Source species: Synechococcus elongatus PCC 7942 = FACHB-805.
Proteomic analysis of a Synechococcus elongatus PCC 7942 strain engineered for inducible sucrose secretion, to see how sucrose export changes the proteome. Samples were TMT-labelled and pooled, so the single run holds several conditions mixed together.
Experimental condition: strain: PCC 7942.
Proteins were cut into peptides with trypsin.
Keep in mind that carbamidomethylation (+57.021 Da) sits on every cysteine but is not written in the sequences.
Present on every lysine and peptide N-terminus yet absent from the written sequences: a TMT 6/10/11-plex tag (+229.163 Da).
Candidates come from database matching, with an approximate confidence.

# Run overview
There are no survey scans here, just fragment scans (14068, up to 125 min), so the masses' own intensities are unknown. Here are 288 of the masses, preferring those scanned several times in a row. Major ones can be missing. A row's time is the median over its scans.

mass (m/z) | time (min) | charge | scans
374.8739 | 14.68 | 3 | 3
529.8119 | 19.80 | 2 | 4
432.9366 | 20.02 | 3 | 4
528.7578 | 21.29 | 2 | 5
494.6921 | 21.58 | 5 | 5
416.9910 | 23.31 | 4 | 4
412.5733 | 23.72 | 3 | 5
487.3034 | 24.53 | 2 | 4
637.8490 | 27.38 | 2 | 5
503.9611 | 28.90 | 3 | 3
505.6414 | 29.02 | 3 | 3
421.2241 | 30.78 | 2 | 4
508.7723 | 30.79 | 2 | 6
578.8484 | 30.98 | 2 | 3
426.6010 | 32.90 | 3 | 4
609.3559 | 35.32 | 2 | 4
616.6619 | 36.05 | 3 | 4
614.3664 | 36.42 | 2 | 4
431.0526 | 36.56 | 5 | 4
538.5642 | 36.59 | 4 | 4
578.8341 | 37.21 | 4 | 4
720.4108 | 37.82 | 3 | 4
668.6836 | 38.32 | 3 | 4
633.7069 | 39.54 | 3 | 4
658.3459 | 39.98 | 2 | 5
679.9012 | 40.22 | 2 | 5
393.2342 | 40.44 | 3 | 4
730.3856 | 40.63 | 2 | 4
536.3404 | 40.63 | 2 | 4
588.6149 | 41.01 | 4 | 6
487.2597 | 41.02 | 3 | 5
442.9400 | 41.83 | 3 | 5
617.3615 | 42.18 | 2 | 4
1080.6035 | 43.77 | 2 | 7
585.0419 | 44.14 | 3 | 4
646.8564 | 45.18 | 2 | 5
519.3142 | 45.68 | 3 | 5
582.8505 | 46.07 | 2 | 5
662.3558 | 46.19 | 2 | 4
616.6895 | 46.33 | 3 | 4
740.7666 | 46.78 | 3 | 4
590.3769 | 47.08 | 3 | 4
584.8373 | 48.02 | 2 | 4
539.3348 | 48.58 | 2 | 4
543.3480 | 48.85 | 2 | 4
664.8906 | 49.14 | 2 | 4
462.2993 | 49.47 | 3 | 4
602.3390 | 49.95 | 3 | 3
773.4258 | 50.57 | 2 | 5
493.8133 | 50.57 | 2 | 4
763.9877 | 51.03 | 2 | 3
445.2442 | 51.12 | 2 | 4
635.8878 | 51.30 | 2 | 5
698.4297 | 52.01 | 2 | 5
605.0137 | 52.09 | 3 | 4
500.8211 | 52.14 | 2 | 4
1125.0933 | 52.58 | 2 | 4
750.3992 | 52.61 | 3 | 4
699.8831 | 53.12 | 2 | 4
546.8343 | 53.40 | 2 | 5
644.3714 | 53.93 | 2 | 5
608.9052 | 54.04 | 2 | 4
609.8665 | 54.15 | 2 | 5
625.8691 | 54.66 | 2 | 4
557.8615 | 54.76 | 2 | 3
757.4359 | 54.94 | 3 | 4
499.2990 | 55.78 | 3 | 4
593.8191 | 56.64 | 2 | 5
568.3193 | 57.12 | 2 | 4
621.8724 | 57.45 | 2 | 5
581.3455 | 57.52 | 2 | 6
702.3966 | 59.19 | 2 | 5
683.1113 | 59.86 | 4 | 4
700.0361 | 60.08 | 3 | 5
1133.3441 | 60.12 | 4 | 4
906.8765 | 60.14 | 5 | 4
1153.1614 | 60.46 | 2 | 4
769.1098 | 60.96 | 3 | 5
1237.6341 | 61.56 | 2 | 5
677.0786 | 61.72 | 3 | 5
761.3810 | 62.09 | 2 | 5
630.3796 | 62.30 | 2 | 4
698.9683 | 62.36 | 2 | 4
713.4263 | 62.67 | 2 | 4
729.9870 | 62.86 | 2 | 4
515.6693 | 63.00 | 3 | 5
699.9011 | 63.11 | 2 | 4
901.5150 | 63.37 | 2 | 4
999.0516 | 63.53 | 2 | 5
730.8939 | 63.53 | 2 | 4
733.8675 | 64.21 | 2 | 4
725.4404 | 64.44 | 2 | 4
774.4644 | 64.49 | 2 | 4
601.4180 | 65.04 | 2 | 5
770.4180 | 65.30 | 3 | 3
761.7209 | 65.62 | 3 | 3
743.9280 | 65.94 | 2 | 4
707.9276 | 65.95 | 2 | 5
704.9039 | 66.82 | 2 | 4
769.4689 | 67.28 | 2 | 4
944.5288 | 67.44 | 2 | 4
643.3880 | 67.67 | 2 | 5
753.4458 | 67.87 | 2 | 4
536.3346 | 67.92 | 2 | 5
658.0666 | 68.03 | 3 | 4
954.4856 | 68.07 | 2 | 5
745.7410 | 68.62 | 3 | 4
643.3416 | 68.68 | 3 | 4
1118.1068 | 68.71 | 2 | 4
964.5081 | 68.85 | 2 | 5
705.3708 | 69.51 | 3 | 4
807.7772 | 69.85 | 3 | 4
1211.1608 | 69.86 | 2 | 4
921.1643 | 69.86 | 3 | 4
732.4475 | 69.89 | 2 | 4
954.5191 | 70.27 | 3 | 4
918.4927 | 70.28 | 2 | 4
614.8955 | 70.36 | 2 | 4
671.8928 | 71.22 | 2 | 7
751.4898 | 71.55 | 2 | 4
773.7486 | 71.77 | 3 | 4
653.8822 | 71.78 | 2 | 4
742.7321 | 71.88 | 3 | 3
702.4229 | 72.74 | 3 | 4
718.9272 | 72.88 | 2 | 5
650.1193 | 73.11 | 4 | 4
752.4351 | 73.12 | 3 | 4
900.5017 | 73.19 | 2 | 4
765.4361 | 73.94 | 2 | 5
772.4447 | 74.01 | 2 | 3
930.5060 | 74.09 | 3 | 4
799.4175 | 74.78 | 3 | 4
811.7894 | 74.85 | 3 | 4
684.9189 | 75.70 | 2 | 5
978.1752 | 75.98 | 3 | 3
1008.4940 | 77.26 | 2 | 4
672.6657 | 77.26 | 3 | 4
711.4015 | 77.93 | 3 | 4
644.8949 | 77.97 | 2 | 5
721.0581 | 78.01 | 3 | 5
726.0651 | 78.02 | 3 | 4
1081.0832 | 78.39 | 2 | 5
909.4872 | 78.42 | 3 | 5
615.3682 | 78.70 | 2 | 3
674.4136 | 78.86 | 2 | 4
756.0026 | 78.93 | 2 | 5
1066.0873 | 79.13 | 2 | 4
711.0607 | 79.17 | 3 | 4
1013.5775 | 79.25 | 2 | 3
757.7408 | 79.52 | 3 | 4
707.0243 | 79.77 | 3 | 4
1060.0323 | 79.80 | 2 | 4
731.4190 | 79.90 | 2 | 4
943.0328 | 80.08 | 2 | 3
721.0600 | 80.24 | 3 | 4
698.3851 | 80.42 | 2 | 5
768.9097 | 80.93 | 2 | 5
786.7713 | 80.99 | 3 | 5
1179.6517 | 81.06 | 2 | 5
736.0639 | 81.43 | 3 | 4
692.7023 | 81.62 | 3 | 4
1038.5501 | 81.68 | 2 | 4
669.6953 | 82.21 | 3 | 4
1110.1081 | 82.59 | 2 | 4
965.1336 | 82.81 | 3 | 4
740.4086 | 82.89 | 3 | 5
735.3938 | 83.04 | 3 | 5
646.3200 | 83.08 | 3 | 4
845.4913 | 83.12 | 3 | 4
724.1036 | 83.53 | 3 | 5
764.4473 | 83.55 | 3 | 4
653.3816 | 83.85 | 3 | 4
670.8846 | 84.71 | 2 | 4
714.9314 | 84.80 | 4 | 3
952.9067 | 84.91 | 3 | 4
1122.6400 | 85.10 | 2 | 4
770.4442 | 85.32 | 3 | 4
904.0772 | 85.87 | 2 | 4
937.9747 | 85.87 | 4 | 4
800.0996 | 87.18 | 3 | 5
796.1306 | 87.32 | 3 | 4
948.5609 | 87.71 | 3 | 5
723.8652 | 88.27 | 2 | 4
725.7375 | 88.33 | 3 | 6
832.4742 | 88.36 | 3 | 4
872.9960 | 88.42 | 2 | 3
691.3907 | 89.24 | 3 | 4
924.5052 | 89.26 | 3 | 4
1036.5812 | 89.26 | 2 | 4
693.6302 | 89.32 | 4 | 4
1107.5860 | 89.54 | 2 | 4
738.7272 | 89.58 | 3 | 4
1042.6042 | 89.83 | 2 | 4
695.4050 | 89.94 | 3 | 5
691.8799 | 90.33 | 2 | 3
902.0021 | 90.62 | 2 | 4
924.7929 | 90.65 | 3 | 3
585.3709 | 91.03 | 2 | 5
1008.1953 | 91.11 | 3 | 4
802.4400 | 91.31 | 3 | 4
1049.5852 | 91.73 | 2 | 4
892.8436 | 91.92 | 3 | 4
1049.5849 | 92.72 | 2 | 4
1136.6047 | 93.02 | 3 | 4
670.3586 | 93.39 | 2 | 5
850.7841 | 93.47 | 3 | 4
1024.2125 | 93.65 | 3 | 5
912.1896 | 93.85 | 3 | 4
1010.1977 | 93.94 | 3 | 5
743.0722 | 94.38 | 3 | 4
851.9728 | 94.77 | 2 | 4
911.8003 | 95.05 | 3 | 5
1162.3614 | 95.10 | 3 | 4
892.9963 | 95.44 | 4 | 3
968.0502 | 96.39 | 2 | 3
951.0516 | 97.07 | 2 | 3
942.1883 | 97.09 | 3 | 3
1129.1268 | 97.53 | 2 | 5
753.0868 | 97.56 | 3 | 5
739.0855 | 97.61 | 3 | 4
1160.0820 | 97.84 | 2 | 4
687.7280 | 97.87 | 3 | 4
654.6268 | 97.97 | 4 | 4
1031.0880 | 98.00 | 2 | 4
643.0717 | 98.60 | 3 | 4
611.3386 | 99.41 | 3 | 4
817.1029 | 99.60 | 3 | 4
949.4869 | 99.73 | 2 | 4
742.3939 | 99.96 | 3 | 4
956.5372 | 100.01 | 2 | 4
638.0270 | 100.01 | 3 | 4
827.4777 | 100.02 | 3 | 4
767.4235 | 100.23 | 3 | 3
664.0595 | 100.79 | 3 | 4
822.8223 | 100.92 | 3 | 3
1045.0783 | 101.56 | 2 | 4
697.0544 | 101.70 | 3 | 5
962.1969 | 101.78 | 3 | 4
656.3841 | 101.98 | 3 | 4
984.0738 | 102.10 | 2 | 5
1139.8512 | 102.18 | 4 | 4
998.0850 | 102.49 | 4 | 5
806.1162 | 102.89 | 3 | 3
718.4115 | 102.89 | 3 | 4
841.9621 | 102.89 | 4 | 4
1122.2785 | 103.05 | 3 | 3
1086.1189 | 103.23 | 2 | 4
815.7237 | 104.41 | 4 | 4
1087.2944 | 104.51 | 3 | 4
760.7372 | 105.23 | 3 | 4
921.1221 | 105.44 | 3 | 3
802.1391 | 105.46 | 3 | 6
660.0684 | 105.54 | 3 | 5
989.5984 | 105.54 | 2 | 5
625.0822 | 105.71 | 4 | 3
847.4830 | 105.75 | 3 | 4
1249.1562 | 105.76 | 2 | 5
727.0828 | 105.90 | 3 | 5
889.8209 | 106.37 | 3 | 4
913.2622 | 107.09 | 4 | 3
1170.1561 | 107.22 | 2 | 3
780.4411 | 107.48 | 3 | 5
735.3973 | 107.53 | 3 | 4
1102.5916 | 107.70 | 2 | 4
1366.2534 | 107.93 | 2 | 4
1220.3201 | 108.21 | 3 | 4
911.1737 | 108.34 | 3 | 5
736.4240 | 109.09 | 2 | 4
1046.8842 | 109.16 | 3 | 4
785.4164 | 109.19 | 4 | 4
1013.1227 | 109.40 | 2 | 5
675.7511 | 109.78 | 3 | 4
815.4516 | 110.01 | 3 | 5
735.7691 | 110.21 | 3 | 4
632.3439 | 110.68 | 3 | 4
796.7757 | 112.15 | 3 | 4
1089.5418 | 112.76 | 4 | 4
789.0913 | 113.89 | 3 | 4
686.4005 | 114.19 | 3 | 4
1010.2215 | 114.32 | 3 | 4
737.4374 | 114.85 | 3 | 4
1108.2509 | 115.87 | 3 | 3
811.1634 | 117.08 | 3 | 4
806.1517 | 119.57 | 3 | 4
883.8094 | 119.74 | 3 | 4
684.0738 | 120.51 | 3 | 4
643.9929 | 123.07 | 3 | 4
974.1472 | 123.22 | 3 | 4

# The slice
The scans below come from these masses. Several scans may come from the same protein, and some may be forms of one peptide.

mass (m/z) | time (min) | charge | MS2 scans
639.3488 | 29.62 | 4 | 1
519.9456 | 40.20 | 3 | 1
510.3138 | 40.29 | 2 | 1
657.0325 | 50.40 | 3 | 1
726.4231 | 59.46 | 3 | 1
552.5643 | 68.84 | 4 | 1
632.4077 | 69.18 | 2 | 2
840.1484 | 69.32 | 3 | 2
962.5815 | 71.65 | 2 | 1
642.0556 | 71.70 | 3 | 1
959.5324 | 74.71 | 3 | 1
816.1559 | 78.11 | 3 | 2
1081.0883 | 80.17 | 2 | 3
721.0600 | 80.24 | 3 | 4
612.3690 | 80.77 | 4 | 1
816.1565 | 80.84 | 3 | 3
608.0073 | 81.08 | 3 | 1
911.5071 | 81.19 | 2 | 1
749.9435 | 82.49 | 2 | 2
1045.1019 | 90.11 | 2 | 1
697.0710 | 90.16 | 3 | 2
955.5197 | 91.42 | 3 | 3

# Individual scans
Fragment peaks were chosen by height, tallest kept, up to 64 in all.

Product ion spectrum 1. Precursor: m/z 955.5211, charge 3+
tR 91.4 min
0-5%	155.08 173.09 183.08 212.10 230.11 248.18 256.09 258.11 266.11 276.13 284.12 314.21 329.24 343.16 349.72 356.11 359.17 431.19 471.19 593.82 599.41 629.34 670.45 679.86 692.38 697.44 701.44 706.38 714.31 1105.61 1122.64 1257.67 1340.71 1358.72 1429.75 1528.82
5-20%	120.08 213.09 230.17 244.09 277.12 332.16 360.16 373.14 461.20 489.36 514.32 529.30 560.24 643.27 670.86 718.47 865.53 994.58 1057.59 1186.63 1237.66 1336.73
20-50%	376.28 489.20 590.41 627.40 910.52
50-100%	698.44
Fragment ions: 376.28 [y1], 489.36 [y2], 590.41 [y3], 718.47 [y4], 865.53 [y5], 994.58 [y6], 1122.64 [y7], 1237.66 [y8], 1336.73 [y9], 329.24 [b1], 514.32 [b3], 627.40 [b4], 698.44 [b5], 910.52 [b7], 1057.59 [b8], 1186.63 [b9], 1257.67 [b10], 1358.72 [b11], 1429.75 [b12], 1528.82 [b13], 701.44 [y4-NH3], 1105.61 [y7-NH3], 1340.71 [b11-H2O], 599.41 [a4], 670.45 [a5], 155.08 [int(AT-H2O)], 173.09 [int(AT)], 212.10 [int(QT-H2O)], 213.09 [int(PD)], 230.11 [int(QT)], 244.09 [int(DQ)], 258.11 [int(QE)], 276.13 [int(FQ)], 277.12 [int(FE)], 284.12 [int(APD)], 343.16 [int(VDQ)], 360.16 [int(PDF)], 373.14 [int(DQE)], 431.19 [int(APDF)], 489.20 [int(PDFE)], 560.24 [int(PDFEA)], 120.08 [immonium F], 230.17 [whole tag]
Proposed peptide: VGQLAPDFEATAVVDQEFQTIK
Est. probability: 99%

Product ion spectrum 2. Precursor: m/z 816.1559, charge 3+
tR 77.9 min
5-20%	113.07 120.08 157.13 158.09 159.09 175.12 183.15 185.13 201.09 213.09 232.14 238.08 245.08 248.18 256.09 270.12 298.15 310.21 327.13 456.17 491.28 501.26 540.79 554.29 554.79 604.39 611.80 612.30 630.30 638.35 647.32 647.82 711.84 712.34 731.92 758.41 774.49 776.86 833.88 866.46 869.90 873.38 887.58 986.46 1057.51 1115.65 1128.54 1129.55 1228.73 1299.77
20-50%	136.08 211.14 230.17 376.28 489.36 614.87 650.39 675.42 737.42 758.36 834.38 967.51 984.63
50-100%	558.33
Fragment ions: 376.28 [y1], 489.36 [y2], 604.39 [y3], 675.42 [y4], 774.49 [y5], 887.58 [y6], 984.63 [y7], 1115.65 [b7], 558.33 [b7²⁺], 1228.73 [b8], 614.87 [b8²⁺], 1299.77 [b9], 650.39 [b9²⁺], 731.92 [b10²⁺], 157.13 [int(LA-CO)], 183.15 [int(PL-CO)], 185.13 [int(LA)], 211.14 [int(PL)], 310.21 [int(PLV)], 136.08 [immonium Y], 230.17 [whole tag]
Proposed peptide: KEGGLGDLAYPLVADLK
Est. probability: 99%

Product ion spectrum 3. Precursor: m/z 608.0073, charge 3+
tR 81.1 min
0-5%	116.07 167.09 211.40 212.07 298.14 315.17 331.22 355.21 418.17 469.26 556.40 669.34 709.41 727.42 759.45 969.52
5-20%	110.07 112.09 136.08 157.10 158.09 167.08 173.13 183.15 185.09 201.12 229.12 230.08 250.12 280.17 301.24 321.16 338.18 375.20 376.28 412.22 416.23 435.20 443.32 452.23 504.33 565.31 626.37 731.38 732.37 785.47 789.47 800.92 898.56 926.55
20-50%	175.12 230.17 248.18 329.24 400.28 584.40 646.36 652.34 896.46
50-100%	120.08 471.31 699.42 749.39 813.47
Fragment ions: 175.12 [y1], 338.18 [y2], 452.23 [y3], 565.31 [y4], 652.34 [y5], 749.39 [y6], 375.20 [y6²⁺], 896.46 [y7], 329.24 [b1], 400.28 [b2], 471.31 [b3], 584.40 [b4], 699.42 [b5], 813.47 [b6], 926.55 [b7], 158.09 [y1-NH3], 321.16 [y2-NH3], 435.20 [y3-NH3], 731.38 [y6-H2O], 732.37 [y6-NH3], 301.24 [a1], 443.32 [a3], 556.40 [a4], 785.47 [a6], 898.56 [a7], 157.10 [int(PS-CO)], 167.08 [int(PS-H2O)], 173.13 [int(SI-CO)], 185.09 [int(PS)], 201.12 [int(SI)], 229.12 [int(ID)], 230.08 [int(DN)], 315.17 [int(SIN)], 412.22 [int(PSIN)], 112.09 [immonium R-NH3], 120.08 [immonium F], 136.08 [immonium Y], 230.17 [whole tag]
Proposed peptide: VAAIDNIFPSINYR
Est. probability: 99%

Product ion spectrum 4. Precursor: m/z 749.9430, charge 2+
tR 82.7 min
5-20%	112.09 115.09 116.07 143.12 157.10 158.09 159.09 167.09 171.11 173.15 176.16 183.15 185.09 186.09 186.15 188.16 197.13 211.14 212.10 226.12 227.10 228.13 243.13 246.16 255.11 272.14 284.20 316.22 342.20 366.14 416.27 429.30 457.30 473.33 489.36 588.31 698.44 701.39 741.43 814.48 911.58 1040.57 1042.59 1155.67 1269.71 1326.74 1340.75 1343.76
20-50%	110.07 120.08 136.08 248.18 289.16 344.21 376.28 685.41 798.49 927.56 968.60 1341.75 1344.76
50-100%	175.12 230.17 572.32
Fragment ions: 175.12 [y1], 289.16 [y2], 588.31 [y5], 701.39 [y6], 814.48 [y7], 927.56 [y8], 1042.59 [y9], 1155.67 [y10], 344.21 [b1], 457.30 [b2], 572.32 [b3], 685.41 [b4], 798.49 [b5], 911.58 [b6], 968.60 [b7], 158.09 [y1-NH3], 272.14 [y2-NH3], 316.22 [a1], 429.30 [a2], 741.43 [p-NH3²⁺], 143.12 [int(LG-CO)], 171.11 [int(LG)], 243.13 [int(LE)], 284.20 [int(LLG)], 342.20 [int(LDL)], 112.09 [immonium R-NH3], 230.17 [whole tag]
Proposed peptide: NLDLLLGLENR
Est. probability: 99%

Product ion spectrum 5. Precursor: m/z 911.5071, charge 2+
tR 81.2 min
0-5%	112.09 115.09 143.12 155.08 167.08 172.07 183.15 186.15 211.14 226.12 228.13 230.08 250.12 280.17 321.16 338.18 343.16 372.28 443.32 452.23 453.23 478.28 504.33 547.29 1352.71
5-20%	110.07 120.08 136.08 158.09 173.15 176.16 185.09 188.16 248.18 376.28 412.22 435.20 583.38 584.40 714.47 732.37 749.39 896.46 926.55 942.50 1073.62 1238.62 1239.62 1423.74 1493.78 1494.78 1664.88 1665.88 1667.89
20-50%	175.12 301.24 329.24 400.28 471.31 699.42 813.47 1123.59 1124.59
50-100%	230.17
The same neutral mass as scan 3, in a different charge state and at about the same time. The peaks in common include scan 3's b5, b6, b7, y1, y2, y3, y6 and y7.
Fragment ions: 175.12 [y1], 338.18 [y2], 452.23 [y3], 749.39 [y6], 896.46 [y7], 1123.59 [y9], 1238.62 [y10], 1493.78 [y13], 329.24 [b1], 400.28 [b2], 471.31 [b3], 584.40 [b4], 699.42 [b5], 813.47 [b6], 926.55 [b7], 1073.62 [b8], 158.09 [y1-NH3], 321.16 [y2-NH3], 435.20 [y3-NH3], 732.37 [y6-NH3], 301.24 [a1], 372.28 [a2], 443.32 [a3], 167.08 [int(PS-H2O)], 185.09 [int(PS)], 228.13 [int(NI)], 230.08 [int(DN)], 343.16 [int(IDN)], 412.22 [int(PSIN)], 112.09 [immonium R-NH3], 120.08 [immonium F], 136.08 [immonium Y], 230.17 [whole tag], 1124.59 [y9 13C], 1239.62 [y10 13C]
Proposed peptide: VAAIDNIFPSINYR
Est. probability: 99%

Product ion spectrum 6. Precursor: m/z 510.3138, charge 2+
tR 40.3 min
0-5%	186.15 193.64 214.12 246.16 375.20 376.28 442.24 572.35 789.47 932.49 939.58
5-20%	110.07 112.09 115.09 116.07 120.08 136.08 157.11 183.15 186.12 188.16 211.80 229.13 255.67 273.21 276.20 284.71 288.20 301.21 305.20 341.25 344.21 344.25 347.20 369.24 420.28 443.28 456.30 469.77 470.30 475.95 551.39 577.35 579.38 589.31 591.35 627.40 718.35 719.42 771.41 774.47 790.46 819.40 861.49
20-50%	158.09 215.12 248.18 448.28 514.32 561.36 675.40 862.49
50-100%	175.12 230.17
Fragment ions: 175.12 [y1], 246.16 [y2], 572.35 [y5], 719.42 [y6], 301.21 [b1], 448.28 [b2], 561.36 [b3], 675.40 [b4], 774.47 [b5], 157.11 [y1-H2O], 158.09 [y1-NH3], 229.13 [y2-NH3], 442.24 [y4-NH3], 273.21 [a1], 420.28 [a2], 375.20 [int(FIN)], 112.09 [immonium R-NH3], 120.08 [immonium F], 230.17 [whole tag]
Proposed peptide: AFINVAR
Est. probability: 99%

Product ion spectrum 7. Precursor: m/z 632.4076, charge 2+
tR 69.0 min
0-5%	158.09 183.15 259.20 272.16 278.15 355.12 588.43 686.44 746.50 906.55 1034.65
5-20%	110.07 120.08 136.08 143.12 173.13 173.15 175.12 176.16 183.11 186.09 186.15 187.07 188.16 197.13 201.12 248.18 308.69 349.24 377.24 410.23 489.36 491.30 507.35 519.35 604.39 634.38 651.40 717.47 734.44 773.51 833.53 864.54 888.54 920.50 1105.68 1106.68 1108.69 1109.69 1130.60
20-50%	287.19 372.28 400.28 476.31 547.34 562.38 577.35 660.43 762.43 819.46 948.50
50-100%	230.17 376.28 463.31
Fragment ions: 376.28 [y1], 491.30 [y2], 604.39 [y3], 717.47 [y4], 864.54 [y5], 287.19 [b1], 400.28 [b2], 547.34 [b3], 660.43 [b4], 773.51 [b5], 888.54 [b6], 259.20 [a1], 372.28 [a2], 519.35 [a3], 120.08 [immonium F], 230.17 [whole tag]
Proposed peptide: GLFIIDK
Est. probability: 99%
Likely also present: FVTGQGEISLAVSK (3+), giving 463.31 [y2], 476.31 [b2], 562.38 [y3], 577.35 [b3], 634.38 [b4], 746.50 [y5], 762.43 [b5], 819.46 [b6], 833.53 [y6], 948.50 [b7]

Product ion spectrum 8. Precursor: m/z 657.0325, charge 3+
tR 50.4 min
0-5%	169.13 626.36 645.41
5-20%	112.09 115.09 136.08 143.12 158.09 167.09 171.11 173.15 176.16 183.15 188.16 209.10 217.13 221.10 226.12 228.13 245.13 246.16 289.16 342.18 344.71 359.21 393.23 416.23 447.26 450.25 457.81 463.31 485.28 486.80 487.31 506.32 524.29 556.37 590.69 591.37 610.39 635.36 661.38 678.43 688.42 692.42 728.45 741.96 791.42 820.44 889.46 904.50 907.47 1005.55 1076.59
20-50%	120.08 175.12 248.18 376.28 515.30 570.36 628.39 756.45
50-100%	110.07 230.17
Fragment ions: 175.12 [y1], 450.25 [y4], 791.42 [y7], 904.50 [y8], 1005.55 [y9], 1076.59 [y10], 359.21 [b1], 416.23 [b2], 515.30 [b3], 628.39 [b4], 756.45 [b5], 447.26 [b6²⁺], 158.09 [y1-NH3], 524.29 [b8-H2O²⁺], 487.31 [a3], 728.45 [a5], 209.10 [int(HA)], 228.13 [int(IN)], 342.18 [int(INN)], 110.07 [immonium H], 112.09 [immonium R-NH3], 120.08 [immonium F], 230.17 [whole tag]
Proposed peptide: EGVIQHATINNLAFGR
Est. probability: 99%
Likely also present: YIEGQSIGIIPDGTDDKGKPHK (5+), giving 376.28 [y1], 506.32 [b2], 610.39 [y3], 635.36 [b3], 820.44 [b5], 907.47 [b6]

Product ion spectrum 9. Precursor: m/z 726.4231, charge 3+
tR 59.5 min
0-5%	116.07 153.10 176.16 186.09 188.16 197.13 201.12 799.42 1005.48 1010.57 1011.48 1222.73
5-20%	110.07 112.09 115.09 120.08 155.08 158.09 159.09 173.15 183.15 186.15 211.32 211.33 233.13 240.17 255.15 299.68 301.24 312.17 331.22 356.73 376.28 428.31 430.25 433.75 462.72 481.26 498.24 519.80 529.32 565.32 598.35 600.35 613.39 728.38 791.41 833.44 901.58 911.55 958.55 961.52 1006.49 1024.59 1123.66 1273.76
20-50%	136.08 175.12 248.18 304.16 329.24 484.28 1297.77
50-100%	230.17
Fragment ions: 175.12 [y1], 901.58 [y6], 1273.76 [y10], 331.22 [b1], 791.41 [b6], 961.52 [b8], 158.09 [y1-NH3], 600.35 [y9-NH3²⁺], 112.09 [immonium R-NH3], 230.17 [whole tag]
Proposed peptide: TTSSANLGMALAQLGKR
Est. probability: 90%

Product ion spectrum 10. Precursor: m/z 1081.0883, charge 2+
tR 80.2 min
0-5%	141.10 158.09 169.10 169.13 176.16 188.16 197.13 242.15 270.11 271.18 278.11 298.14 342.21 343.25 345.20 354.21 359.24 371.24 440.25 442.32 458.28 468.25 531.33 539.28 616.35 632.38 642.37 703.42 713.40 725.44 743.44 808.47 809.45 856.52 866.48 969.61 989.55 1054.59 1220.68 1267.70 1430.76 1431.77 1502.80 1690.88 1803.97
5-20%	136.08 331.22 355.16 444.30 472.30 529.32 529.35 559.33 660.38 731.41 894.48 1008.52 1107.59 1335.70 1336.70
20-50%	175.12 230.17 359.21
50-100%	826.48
Fragment ions: 175.12 [y1], 359.24 [y3], 529.35 [y5], 826.48 [y8], 1054.59 [y10], 1267.70 [y12], 1430.76 [y13], 359.21 [b1], 472.30 [b2], 559.33 [b3], 660.38 [b4], 731.41 [b5], 894.48 [b6], 1008.52 [b7], 1107.59 [b8], 1220.68 [b9], 1335.70 [b10], 158.09 [y1-NH3], 271.18 [y2-NH3], 342.21 [y3-NH3], 808.47 [y8-H2O], 809.45 [y8-NH3], 642.37 [b4-H2O], 713.40 [b5-H2O], 331.22 [a1], 444.30 [a2], 531.33 [a3], 632.38 [a4], 703.42 [a5], 866.48 [a6], 141.10 [int(PA-CO)], 169.10 [int(PA)], 242.15 [int(GIA)], 278.11 [int(YN)], 298.14 [int(PAE)], 355.16 [int(PAEG)], 468.25 [int(PAEGI)], 539.28 [int(PAEGIA)], 136.08 [immonium Y], 230.17 [whole tag], 1336.70 [b10 13C], 1431.77 [y13 13C]
Proposed peptide: EISTAYNVLDPAEGIALR
Est. probability: 99%

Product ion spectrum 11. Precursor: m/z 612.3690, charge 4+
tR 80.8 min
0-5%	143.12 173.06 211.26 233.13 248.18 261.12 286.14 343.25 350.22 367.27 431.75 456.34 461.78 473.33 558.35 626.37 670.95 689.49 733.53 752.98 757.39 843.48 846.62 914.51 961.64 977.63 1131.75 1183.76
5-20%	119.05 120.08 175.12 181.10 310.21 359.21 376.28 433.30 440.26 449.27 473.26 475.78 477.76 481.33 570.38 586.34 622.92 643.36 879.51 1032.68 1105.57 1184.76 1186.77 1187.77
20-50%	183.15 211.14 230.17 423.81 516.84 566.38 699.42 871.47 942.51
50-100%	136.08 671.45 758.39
Fragment ions: 376.28 [y1], 733.53 [y2], 367.27 [y2²⁺], 846.62 [y3], 423.81 [y3²⁺], 961.64 [y4], 481.33 [y4²⁺], 1032.68 [y5], 516.84 [y5²⁺], 1131.75 [y6], 566.38 [y6²⁺], 622.92 [y7²⁺], 671.45 [y8²⁺], 752.98 [y9²⁺], 359.21 [b1], 473.26 [b3], 586.34 [b4], 643.36 [b5], 758.39 [b6], 871.47 [b7], 942.51 [b8], 1105.57 [b9], 558.35 [a4], 843.48 [a7], 914.51 [a8], 173.06 [int(GD)], 183.15 [int(PL-CO)], 211.14 [int(PL)], 233.13 [int(YP-CO)], 261.12 [int(YP)], 286.14 [int(LGD)], 310.21 [int(PLV)], 136.08 [immonium Y], 230.17 [whole tag]
Proposed peptide: EGGLGDLAYPLVADLKK
Est. probability: 99%

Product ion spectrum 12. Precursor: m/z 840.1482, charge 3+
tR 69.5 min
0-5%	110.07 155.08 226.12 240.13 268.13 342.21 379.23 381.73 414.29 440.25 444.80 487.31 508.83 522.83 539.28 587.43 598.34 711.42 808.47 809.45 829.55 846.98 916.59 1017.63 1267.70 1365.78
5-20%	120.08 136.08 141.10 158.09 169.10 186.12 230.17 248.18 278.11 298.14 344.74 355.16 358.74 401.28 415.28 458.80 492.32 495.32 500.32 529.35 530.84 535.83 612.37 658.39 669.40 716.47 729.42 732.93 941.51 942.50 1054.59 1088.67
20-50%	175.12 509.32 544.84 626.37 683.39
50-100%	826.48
Compared with scan 10, this peptide measures about 357.26 Da heavier. Shared peaks include that scan's y1, y5, y8, y10 and y12. Shifted by that mass: that scan's b1 to 716.47 (b2 here), b2 to 829.55 (b3 here), b3 to 916.59 (b4 here), b4 to 1017.63 (b5 here), b5 to 1088.67 (b6 here).
Fragment ions: 175.12 [y1], 529.35 [y5], 658.39 [y6], 729.42 [y7], 826.48 [y8], 941.51 [y9], 1054.59 [y10], 1267.70 [y12], 587.43 [b1], 716.47 [b2], 358.74 [b2²⁺], 829.55 [b3], 415.28 [b3²⁺], 916.59 [b4], 458.80 [b4²⁺], 1017.63 [b5], 509.32 [b5²⁺], 1088.67 [b6], 544.84 [b6²⁺], 626.37 [b7²⁺], 1365.78 [b8], 683.39 [b8²⁺], 732.93 [b9²⁺], 846.98 [b11²⁺], 158.09 [y1-NH3], 342.21 [y3-NH3], 808.47 [y8-H2O], 809.45 [y8-NH3], 500.32 [b5-H2O²⁺], 535.83 [b6-H2O²⁺], 141.10 [int(PA-CO)], 169.10 [int(PA)], 278.11 [int(YN)], 298.14 [int(PAE)], 355.16 [int(PAEG)], 539.28 [int(PAEGIA)], 136.08 [immonium Y], 230.17 [whole tag]
Proposed peptide: KEISTAYNVLDPAEGIALR
Est. probability: 99%

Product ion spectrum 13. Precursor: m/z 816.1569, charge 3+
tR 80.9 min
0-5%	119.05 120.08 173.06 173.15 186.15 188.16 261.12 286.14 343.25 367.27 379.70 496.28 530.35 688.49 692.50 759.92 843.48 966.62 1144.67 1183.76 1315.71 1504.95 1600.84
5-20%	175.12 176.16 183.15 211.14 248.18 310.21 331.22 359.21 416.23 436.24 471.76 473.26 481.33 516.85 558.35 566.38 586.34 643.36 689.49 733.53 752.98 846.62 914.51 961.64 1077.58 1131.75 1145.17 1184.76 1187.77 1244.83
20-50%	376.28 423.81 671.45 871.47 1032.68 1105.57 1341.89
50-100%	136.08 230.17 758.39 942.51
The same neutral mass as scan 11, in a different charge state and at about the same time. Shared peaks include scan 11's y4, y4²⁺, y5, y5²⁺, y6, y6²⁺, y8²⁺ and y9²⁺.
Fragment ions: 376.28 [y1], 733.53 [y2], 367.27 [y2²⁺], 846.62 [y3], 423.81 [y3²⁺], 961.64 [y4], 481.33 [y4²⁺], 1032.68 [y5], 516.85 [y5²⁺], 1131.75 [y6], 566.38 [y6²⁺], 1244.83 [y7], 1341.89 [y8], 671.45 [y8²⁺], 1504.95 [y9], 752.98 [y9²⁺], 359.21 [b1], 416.23 [b2], 473.26 [b3], 586.34 [b4], 643.36 [b5], 758.39 [b6], 871.47 [b7], 942.51 [b8], 1105.57 [b9], 1315.71 [b11], 1600.84 [b14], 331.22 [a1], 558.35 [a4], 843.48 [a7], 914.51 [a8], 1077.58 [a9], 173.06 [int(GD)], 183.15 [int(PL-CO)], 211.14 [int(PL)], 261.12 [int(YP)], 286.14 [int(LGD)], 310.21 [int(PLV)], 496.28 [int(PLVAD)], 136.08 [immonium Y], 230.17 [whole tag]
Proposed peptide: EGGLGDLAYPLVADLKK
Est. probability: 99%

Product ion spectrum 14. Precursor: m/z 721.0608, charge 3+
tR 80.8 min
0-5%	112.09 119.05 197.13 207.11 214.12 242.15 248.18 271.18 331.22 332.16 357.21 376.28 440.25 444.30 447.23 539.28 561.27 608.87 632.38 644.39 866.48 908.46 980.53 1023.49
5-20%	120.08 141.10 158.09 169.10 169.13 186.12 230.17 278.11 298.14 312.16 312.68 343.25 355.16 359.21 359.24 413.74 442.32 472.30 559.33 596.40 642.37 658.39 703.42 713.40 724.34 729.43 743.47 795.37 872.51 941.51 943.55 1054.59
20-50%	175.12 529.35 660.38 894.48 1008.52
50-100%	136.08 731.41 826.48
The same neutral mass as scan 10, in a different charge state. The peaks in common include scan 10's b5, b6, b7, y1, y3, y5, y8 and y10.
Fragment ions: 175.12 [y1], 359.24 [y3], 529.35 [y5], 658.39 [y6], 729.43 [y7], 826.48 [y8], 413.74 [y8²⁺], 941.51 [y9], 1054.59 [y10], 359.21 [b1], 472.30 [b2], 559.33 [b3], 660.38 [b4], 731.41 [b5], 894.48 [b6], 1008.52 [b7], 158.09 [y1-NH3], 271.18 [y2-NH3], 642.37 [b4-H2O], 713.40 [b5-H2O], 331.22 [a1], 444.30 [a2], 632.38 [a4], 703.42 [a5], 866.48 [a6], 980.53 [a7], 141.10 [int(PA-CO)], 169.10 [int(PA)], 186.12 [int(NV-CO)], 214.12 [int(NV)], 242.15 [int(GIA)], 278.11 [int(YN)], 298.14 [int(PAE)], 355.16 [int(PAEG)], 539.28 [int(PAEGIA)], 112.09 [immonium R-NH3], 136.08 [immonium Y], 230.17 [whole tag]
Proposed peptide: EISTAYNVLDPAEGIALR
Est. probability: 99%

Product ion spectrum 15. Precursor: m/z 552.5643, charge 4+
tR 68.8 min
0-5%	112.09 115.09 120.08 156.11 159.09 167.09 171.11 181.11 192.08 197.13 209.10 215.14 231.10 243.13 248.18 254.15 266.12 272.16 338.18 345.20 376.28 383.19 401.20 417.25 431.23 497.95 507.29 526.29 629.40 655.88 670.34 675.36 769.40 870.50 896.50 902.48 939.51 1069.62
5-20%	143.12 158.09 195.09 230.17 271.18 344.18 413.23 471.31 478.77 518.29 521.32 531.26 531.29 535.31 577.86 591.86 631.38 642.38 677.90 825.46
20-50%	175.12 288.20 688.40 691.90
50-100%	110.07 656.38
Fragment ions: 175.12 [y1], 288.20 [y2], 417.25 [y3], 518.29 [y4], 631.38 [y5], 688.40 [y6], 825.46 [y7], 413.23 [y7²⁺], 896.50 [y8], 345.20 [b1], 531.26 [b3], 344.18 [b4²⁺], 478.77 [b7²⁺], 1069.62 [b8], 535.31 [b8²⁺], 591.86 [b9²⁺], 656.38 [b10²⁺], 691.90 [b11²⁺], 507.29 [b12³⁺], 526.29 [b13³⁺], 158.09 [y1-NH3], 271.18 [y2-NH3], 670.34 [b4-NH3], 769.40 [b5-NH3], 939.51 [b7-NH3], 143.12 [int(IG-CO)], 167.09 [int(HG-CO)], 171.11 [int(IG)], 181.11 [int(AH-CO)], 195.09 [int(HG)], 197.13 [int(IT-H2O)], 209.10 [int(AH)], 215.14 [int(IT)], 231.10 [int(TE)], 243.13 [int(LE)], 254.15 [int(GIT-H2O)], 266.12 [int(AHG)], 272.16 [int(GIT)], 401.20 [int(GITE)], 110.07 [immonium H], 112.09 [immonium R-NH3], 230.17 [whole tag]
Proposed peptide: DADRVIGLLEAHGITEIR
Est. probability: 99%

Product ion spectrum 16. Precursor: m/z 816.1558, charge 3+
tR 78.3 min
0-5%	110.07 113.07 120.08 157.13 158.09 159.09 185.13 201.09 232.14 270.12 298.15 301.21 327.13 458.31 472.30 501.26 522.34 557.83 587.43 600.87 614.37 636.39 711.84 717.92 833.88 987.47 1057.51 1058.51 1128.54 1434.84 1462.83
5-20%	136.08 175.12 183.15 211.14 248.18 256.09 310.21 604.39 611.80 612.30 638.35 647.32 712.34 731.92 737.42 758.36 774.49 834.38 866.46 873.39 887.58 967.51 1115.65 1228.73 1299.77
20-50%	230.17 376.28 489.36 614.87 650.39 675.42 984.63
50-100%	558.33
The same precursor as scan 2 and at about the same time. The peaks in common include that scan's b10²⁺, y1, y2, y3, y4, y5, y6 and y7.
Fragment ions: 376.28 [y1], 489.36 [y2], 604.39 [y3], 675.42 [y4], 774.49 [y5], 887.58 [y6], 984.63 [y7], 587.43 [b1], 472.30 [b5²⁺], 1115.65 [b7], 558.33 [b7²⁺], 1228.73 [b8], 614.87 [b8²⁺], 1299.77 [b9], 650.39 [b9²⁺], 1462.83 [b10], 731.92 [b10²⁺], 1434.84 [a10], 157.13 [int(LA-CO)], 183.15 [int(PL-CO)], 185.13 [int(LA)], 211.14 [int(PL)], 310.21 [int(PLV)], 136.08 [immonium Y], 230.17 [whole tag]
Proposed peptide: KEGGLGDLAYPLVADLK
Est. probability: 99%

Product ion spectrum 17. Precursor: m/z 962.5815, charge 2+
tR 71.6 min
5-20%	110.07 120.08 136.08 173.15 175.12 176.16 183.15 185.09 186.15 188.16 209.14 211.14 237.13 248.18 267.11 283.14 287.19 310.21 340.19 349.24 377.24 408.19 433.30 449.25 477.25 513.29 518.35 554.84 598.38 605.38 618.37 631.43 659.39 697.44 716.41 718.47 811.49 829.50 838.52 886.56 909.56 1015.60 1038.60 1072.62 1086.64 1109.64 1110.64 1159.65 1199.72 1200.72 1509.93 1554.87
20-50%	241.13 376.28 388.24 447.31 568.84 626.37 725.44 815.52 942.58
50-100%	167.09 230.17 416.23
Fragment ions: 376.28 [y1], 447.31 [y2], 518.35 [y3], 631.43 [y4], 718.47 [y5], 815.52 [y6], 886.56 [y7], 1015.60 [y8], 1086.64 [y9], 1199.72 [y10], 287.19 [b1], 416.23 [b2], 513.29 [b3], 626.37 [b4], 725.44 [b5], 838.52 [b6], 909.56 [b7], 1038.60 [b8], 1109.64 [b9], 388.24 [a2], 598.38 [a4], 697.44 [a5], 310.21 [int(PLV)], 340.19 [int(EPL)], 230.17 [whole tag], 1110.64 [b9 13C], 1200.72 [y10 13C]
Proposed peptide: GEPLVLAEAPSLAAK
Est. probability: 99%

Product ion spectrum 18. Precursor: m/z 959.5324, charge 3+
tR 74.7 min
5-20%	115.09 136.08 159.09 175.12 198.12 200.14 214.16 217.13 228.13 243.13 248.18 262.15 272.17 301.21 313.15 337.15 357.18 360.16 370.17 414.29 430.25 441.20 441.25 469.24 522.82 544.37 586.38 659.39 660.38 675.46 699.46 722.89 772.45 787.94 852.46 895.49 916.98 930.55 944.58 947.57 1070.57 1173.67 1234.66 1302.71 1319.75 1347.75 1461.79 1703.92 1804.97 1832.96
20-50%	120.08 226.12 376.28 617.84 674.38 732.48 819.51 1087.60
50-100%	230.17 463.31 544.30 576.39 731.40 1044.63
Fragment ions: 376.28 [y1], 463.31 [y2], 576.39 [y3], 675.46 [y4], 732.48 [y5], 819.51 [y6], 947.57 [y7], 1044.63 [y8], 522.82 [y8²⁺], 1173.67 [y9], 1302.71 [y10], 772.45 [b5], 430.25 [b6²⁺], 1087.60 [b8], 544.30 [b8²⁺], 1234.66 [b9], 617.84 [b9²⁺], 1347.75 [b10], 674.38 [b10²⁺], 1461.79 [b11], 731.40 [b11²⁺], 787.94 [b12²⁺], 1703.92 [b13], 852.46 [b13²⁺], 1832.96 [b14], 916.98 [b14²⁺], 930.55 [y7-NH3], 1070.57 [b8-NH3], 722.89 [b11-NH3²⁺], 1319.75 [a10], 1804.97 [a14], 198.12 [int(PQ-CO)], 200.14 [int(LN-CO)], 226.12 [int(PQ)], 228.13 [int(LN)], 243.13 [int(LE)], 313.15 [int(PQS)], 357.18 [int(NLE)], 370.17 [int(PQSG)], 469.24 [int(PQSGV)], 120.08 [immonium F], 230.17 [whole tag]
Proposed peptide: RLSGESIDFLNLEEPQSGVLSK
Est. probability: 99%

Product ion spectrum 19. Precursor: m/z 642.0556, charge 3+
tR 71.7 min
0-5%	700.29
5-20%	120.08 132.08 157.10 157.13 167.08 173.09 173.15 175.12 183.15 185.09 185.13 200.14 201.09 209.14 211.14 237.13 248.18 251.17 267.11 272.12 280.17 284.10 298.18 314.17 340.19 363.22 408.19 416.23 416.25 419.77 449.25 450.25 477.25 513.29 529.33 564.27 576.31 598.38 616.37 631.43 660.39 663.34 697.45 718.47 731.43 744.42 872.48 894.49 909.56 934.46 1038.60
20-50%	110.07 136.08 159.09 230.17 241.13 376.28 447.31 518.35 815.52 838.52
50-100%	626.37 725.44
Same neutral mass as scan 17, at another charge and at about the same time. Shared peaks include that scan's b7, b8, y1, y2, y3, y4, y5 and y6.
Fragment ions: 376.28 [y1], 447.31 [y2], 518.35 [y3], 631.43 [y4], 718.47 [y5], 815.52 [y6], 416.23 [b2], 513.29 [b3], 626.37 [b4], 725.44 [b5], 838.52 [b6], 909.56 [b7], 1038.60 [b8], 598.38 [a4], 697.45 [a5], 157.10 [int(PS-CO)], 157.13 [int(LA-CO)], 167.08 [int(PS-H2O)], 173.09 [int(AE-CO)], 183.15 [int(PL-CO)], 185.09 [int(PS)], 185.13 [int(LA)], 201.09 [int(AE)], 211.14 [int(PL)], 272.12 [int(AEA)], 280.17 [int(PSL-H2O)], 298.18 [int(PSL)], 314.17 [int(LAE)], 340.19 [int(EPL)], 230.17 [whole tag]
Proposed peptide: GEPLVLAEAPSLAAK
Est. probability: 99%
Likely also present: GYPLAYVGDVVGTGSSR (3+), giving 175.12 [y1], 450.25 [b2], 564.27 [y6], 660.39 [b4], 663.34 [y7], 731.43 [b5], 894.49 [b6], 934.46 [y10]

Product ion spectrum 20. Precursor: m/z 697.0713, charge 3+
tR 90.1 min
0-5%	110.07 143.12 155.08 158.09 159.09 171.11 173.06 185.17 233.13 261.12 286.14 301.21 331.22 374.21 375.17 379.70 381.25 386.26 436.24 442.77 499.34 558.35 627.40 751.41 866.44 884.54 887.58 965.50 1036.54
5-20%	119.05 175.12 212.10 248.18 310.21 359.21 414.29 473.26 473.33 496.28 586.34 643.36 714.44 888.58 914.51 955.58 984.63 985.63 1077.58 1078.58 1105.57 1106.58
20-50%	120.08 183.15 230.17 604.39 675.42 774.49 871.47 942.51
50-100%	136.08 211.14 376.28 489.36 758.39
Compared with scan 16, the neutral mass is about 357.25 Da lighter. Shared peaks include scan 16's y1, y2, y3, y4, y5, y6 and y7. Moved by the same mass: that scan's b7 to 758.39 (b6 here), b8 to 871.47 (b7 here), b9 to 942.51 (b8 here), b10 to 1105.57 (b9 here).
Fragment ions: 376.28 [y1], 489.36 [y2], 604.39 [y3], 675.42 [y4], 774.49 [y5], 887.58 [y6], 984.63 [y7], 359.21 [b1], 473.26 [b3], 586.34 [b4], 643.36 [b5], 758.39 [b6], 871.47 [b7], 942.51 [b8], 1105.57 [b9], 331.22 [a1], 558.35 [a4], 914.51 [a8], 1077.58 [a9], 143.12 [int(GL-CO)], 171.11 [int(GL)], 173.06 [int(GD)], 183.15 [int(PL-CO)], 211.14 [int(PL)], 233.13 [int(YP-CO)], 261.12 [int(YP)], 286.14 [int(LGD)], 310.21 [int(PLV)], 374.21 [int(YPL)], 381.25 [int(PLVA)], 496.28 [int(PLVAD)], 136.08 [immonium Y], 230.17 [whole tag], 985.63 [y7 13C], 1078.58 [a9 13C], 1106.58 [b9 13C]
Proposed peptide: EGGLGDLAYPLVADLK
Est. probability: 99%

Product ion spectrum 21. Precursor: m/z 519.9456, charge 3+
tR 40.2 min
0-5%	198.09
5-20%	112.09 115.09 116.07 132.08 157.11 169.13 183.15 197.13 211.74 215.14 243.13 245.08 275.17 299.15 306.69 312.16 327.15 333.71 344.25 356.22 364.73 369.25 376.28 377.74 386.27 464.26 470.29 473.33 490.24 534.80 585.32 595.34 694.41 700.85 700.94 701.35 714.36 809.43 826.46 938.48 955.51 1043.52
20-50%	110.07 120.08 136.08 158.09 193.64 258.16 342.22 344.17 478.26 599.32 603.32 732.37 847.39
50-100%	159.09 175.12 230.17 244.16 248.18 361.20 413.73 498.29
Fragment ions: 175.12 [y1], 361.20 [y2], 490.24 [y3], 603.32 [y4], 732.37 [y5], 847.39 [y6], 1043.52 [y8], 386.27 [b1], 193.64 [b1²⁺], 258.16 [b2²⁺], 306.69 [b3²⁺], 356.22 [b4²⁺], 826.46 [b5], 413.73 [b5²⁺], 955.51 [b6], 478.26 [b6²⁺], 534.80 [b7²⁺], 599.32 [b8²⁺], 157.11 [y1-H2O], 158.09 [y1-NH3], 344.17 [y2-NH3], 714.36 [y5-H2O], 498.29 [b2-NH3], 595.34 [b3-NH3], 694.41 [b4-NH3], 809.43 [b5-NH3], 938.48 [b6-NH3], 169.13 [int(PV-CO)], 197.13 [int(PV)], 215.14 [int(EL-CO)], 243.13 [int(EL)], 245.08 [int(DE)], 312.16 [int(PVD)], 112.09 [immonium R-NH3], 159.09 [immonium W], 230.17 [whole tag]
Proposed peptide: REPVDELEWR
Est. probability: 99%

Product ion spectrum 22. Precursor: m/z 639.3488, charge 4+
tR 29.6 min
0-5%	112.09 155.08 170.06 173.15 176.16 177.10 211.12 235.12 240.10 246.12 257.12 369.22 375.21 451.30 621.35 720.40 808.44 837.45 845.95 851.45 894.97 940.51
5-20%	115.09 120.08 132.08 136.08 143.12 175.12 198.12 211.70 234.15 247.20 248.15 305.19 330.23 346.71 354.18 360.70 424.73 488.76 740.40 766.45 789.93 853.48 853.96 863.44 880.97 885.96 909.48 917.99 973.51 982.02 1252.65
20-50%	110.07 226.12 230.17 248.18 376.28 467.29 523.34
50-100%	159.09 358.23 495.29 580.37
Fragment ions: 376.28 [y1], 523.34 [y2], 580.37 [y3], 766.45 [y4], 853.48 [y5], 940.51 [y6], 1252.65 [y9], 740.40 [y11²⁺], 789.93 [y12²⁺], 853.96 [y13²⁺], 917.99 [y14²⁺], 982.02 [y15²⁺], 358.23 [b1], 495.29 [b2], 248.15 [b2²⁺], 720.40 [b4], 360.70 [b4²⁺], 424.73 [b5²⁺], 488.76 [b6²⁺], 851.45 [b13²⁺], 894.97 [b14²⁺], 375.21 [y4-NH3²⁺], 909.48 [y14-NH3²⁺], 973.51 [y15-NH3²⁺], 885.96 [b14-H2O²⁺], 330.23 [a1], 467.29 [a2], 198.12 [int(PQ-CO)], 226.12 [int(PQ)], 235.12 [int(HP)], 257.12 [int(QQ)], 354.18 [int(PQQ)], 110.07 [immonium H], 112.09 [immonium R-NH3], 120.08 [immonium F], 159.09 [immonium W], 230.17 [whole tag]
Proposed peptide: QHPQQQVARPSQSSWGFK
Est. probability: 99%

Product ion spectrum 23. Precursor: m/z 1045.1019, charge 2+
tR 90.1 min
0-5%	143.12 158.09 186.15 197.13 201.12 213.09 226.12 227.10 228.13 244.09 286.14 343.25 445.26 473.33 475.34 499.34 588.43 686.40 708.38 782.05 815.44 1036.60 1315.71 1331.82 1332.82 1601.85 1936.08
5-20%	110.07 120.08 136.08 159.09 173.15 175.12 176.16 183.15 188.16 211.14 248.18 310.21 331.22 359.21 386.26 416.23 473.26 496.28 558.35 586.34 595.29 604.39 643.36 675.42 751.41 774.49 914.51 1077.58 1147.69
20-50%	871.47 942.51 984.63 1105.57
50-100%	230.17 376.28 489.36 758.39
The same neutral mass as scan 20, at another charge and at about the same time. Recurring here: scan 20's b8, b9, y1, y2, y3, y4, y5 and y7.
Fragment ions: 376.28 [y1], 489.36 [y2], 604.39 [y3], 675.42 [y4], 774.49 [y5], 984.63 [y7], 1147.69 [y8], 1331.82 [y10], 359.21 [b1], 416.23 [b2], 473.26 [b3], 586.34 [b4], 643.36 [b5], 758.39 [b6], 871.47 [b7], 942.51 [b8], 1105.57 [b9], 1315.71 [b11], 331.22 [a1], 445.26 [a3], 558.35 [a4], 914.51 [a8], 1077.58 [a9], 183.15 [int(PL-CO)], 211.14 [int(PL)], 228.13 [int(GGL)], 286.14 [int(LGD)], 310.21 [int(PLV)], 496.28 [int(PLVAD)], 136.08 [immonium Y], 230.17 [whole tag], 1332.82 [y10 13C]
Proposed peptide: EGGLGDLAYPLVADLK
Est. probability: 99%

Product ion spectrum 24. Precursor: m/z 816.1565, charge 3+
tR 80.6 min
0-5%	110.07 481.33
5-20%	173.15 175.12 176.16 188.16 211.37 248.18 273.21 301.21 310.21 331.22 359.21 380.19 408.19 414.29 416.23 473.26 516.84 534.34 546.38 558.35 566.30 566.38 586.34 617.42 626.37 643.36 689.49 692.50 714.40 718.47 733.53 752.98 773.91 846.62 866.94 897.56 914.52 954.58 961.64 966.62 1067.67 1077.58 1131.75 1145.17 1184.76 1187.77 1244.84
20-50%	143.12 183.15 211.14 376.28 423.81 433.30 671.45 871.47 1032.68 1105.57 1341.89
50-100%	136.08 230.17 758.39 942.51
Same neutral mass as scan 11, at another charge and at about the same time. The peaks in common include that scan's y4, y4²⁺, y5, y5²⁺, y6, y6²⁺, y8²⁺ and y9²⁺.
Fragment ions: 376.28 [y1], 733.53 [y2], 846.62 [y3], 423.81 [y3²⁺], 961.64 [y4], 481.33 [y4²⁺], 1032.68 [y5], 516.84 [y5²⁺], 1131.75 [y6], 566.38 [y6²⁺], 1244.84 [y7], 1341.89 [y8], 671.45 [y8²⁺], 752.98 [y9²⁺], 359.21 [b1], 416.23 [b2], 473.26 [b3], 586.34 [b4], 643.36 [b5], 758.39 [b6], 871.47 [b7], 942.51 [b8], 1105.57 [b9], 331.22 [a1], 558.35 [a4], 914.52 [a8], 1077.58 [a9], 183.15 [int(PL-CO)], 211.14 [int(PL)], 310.21 [int(PLV)], 136.08 [immonium Y], 230.17 [whole tag]
Proposed peptide: EGGLGDLAYPLVADLKK
Est. probability: 99%

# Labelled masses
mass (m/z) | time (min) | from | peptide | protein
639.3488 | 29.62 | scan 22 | QHPQQQVARPSQSSWGFK | Uncharacterized protein (Q31M00)
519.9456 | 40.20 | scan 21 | REPVDELEWR | Uncharacterized protein (Q31M00)
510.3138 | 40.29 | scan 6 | AFINVAR | Septum site-determining protein MinD (Q31PU3)
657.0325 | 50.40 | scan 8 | EGVIQHATINNLAFGR | tpxA
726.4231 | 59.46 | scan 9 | TTSSANLGMALAQLGKR | Septum site-determining protein MinD (Q31PU3)
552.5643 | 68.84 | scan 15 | DADRVIGLLEAHGITEIR | Septum site-determining protein MinD (Q31PU3)
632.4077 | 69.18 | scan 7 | GLFIIDK | tpxA
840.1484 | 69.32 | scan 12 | KEISTAYNVLDPAEGIALR | tpxA
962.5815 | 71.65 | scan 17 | GEPLVLAEAPSLAAK | Septum site-determining protein MinD (Q31PU3)
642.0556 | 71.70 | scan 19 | GEPLVLAEAPSLAAK | Septum site-determining protein MinD (Q31PU3)
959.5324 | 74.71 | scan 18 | RLSGESIDFLNLEEPQSGVLSK | Septum site-determining protein MinD (Q31PU3)
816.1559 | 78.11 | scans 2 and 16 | KEGGLGDLAYPLVADLK | tpxA
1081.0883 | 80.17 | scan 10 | EISTAYNVLDPAEGIALR | tpxA
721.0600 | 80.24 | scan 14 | EISTAYNVLDPAEGIALR | tpxA
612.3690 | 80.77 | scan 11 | EGGLGDLAYPLVADLKK | tpxA
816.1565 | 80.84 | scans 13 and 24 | EGGLGDLAYPLVADLKK | tpxA
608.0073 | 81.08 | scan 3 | VAAIDNIFPSINYR | Uncharacterized protein (Q31M00)
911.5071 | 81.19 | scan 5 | VAAIDNIFPSINYR | Uncharacterized protein (Q31M00)
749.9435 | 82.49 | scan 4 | NLDLLLGLENR | Septum site-determining protein MinD (Q31PU3)
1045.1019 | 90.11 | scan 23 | EGGLGDLAYPLVADLK | tpxA
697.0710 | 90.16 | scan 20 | EGGLGDLAYPLVADLK | tpxA
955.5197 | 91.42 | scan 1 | VGQLAPDFEATAVVDQEFQTIK | tpxA

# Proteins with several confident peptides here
- Scans 1, 2, 7, 8, 10, 11, 12, 13, 14, 16, 20, 23 and 24: 8 peptides of thioredoxin-dependent peroxiredoxin (tpxA, Q7X4K8). These scans cover residues 8-29 and 92-150 of its 198 residues.
- Scans 3, 5, 21 and 22: 3 peptides of Uncharacterized protein (Synpcc7942_1889, Q31M00). These scans cover residues 393-410, 441-450 and 511-524 of its 531 residues.
- Scans 4, 6, 9, 15, 17, 18 and 19: 6 peptides of Septum site-determining protein MinD (Synpcc7942_0896, Q31PU3). These scans cover residues 17-33, 45-55, 151-168 and 215-258 of its 268 residues.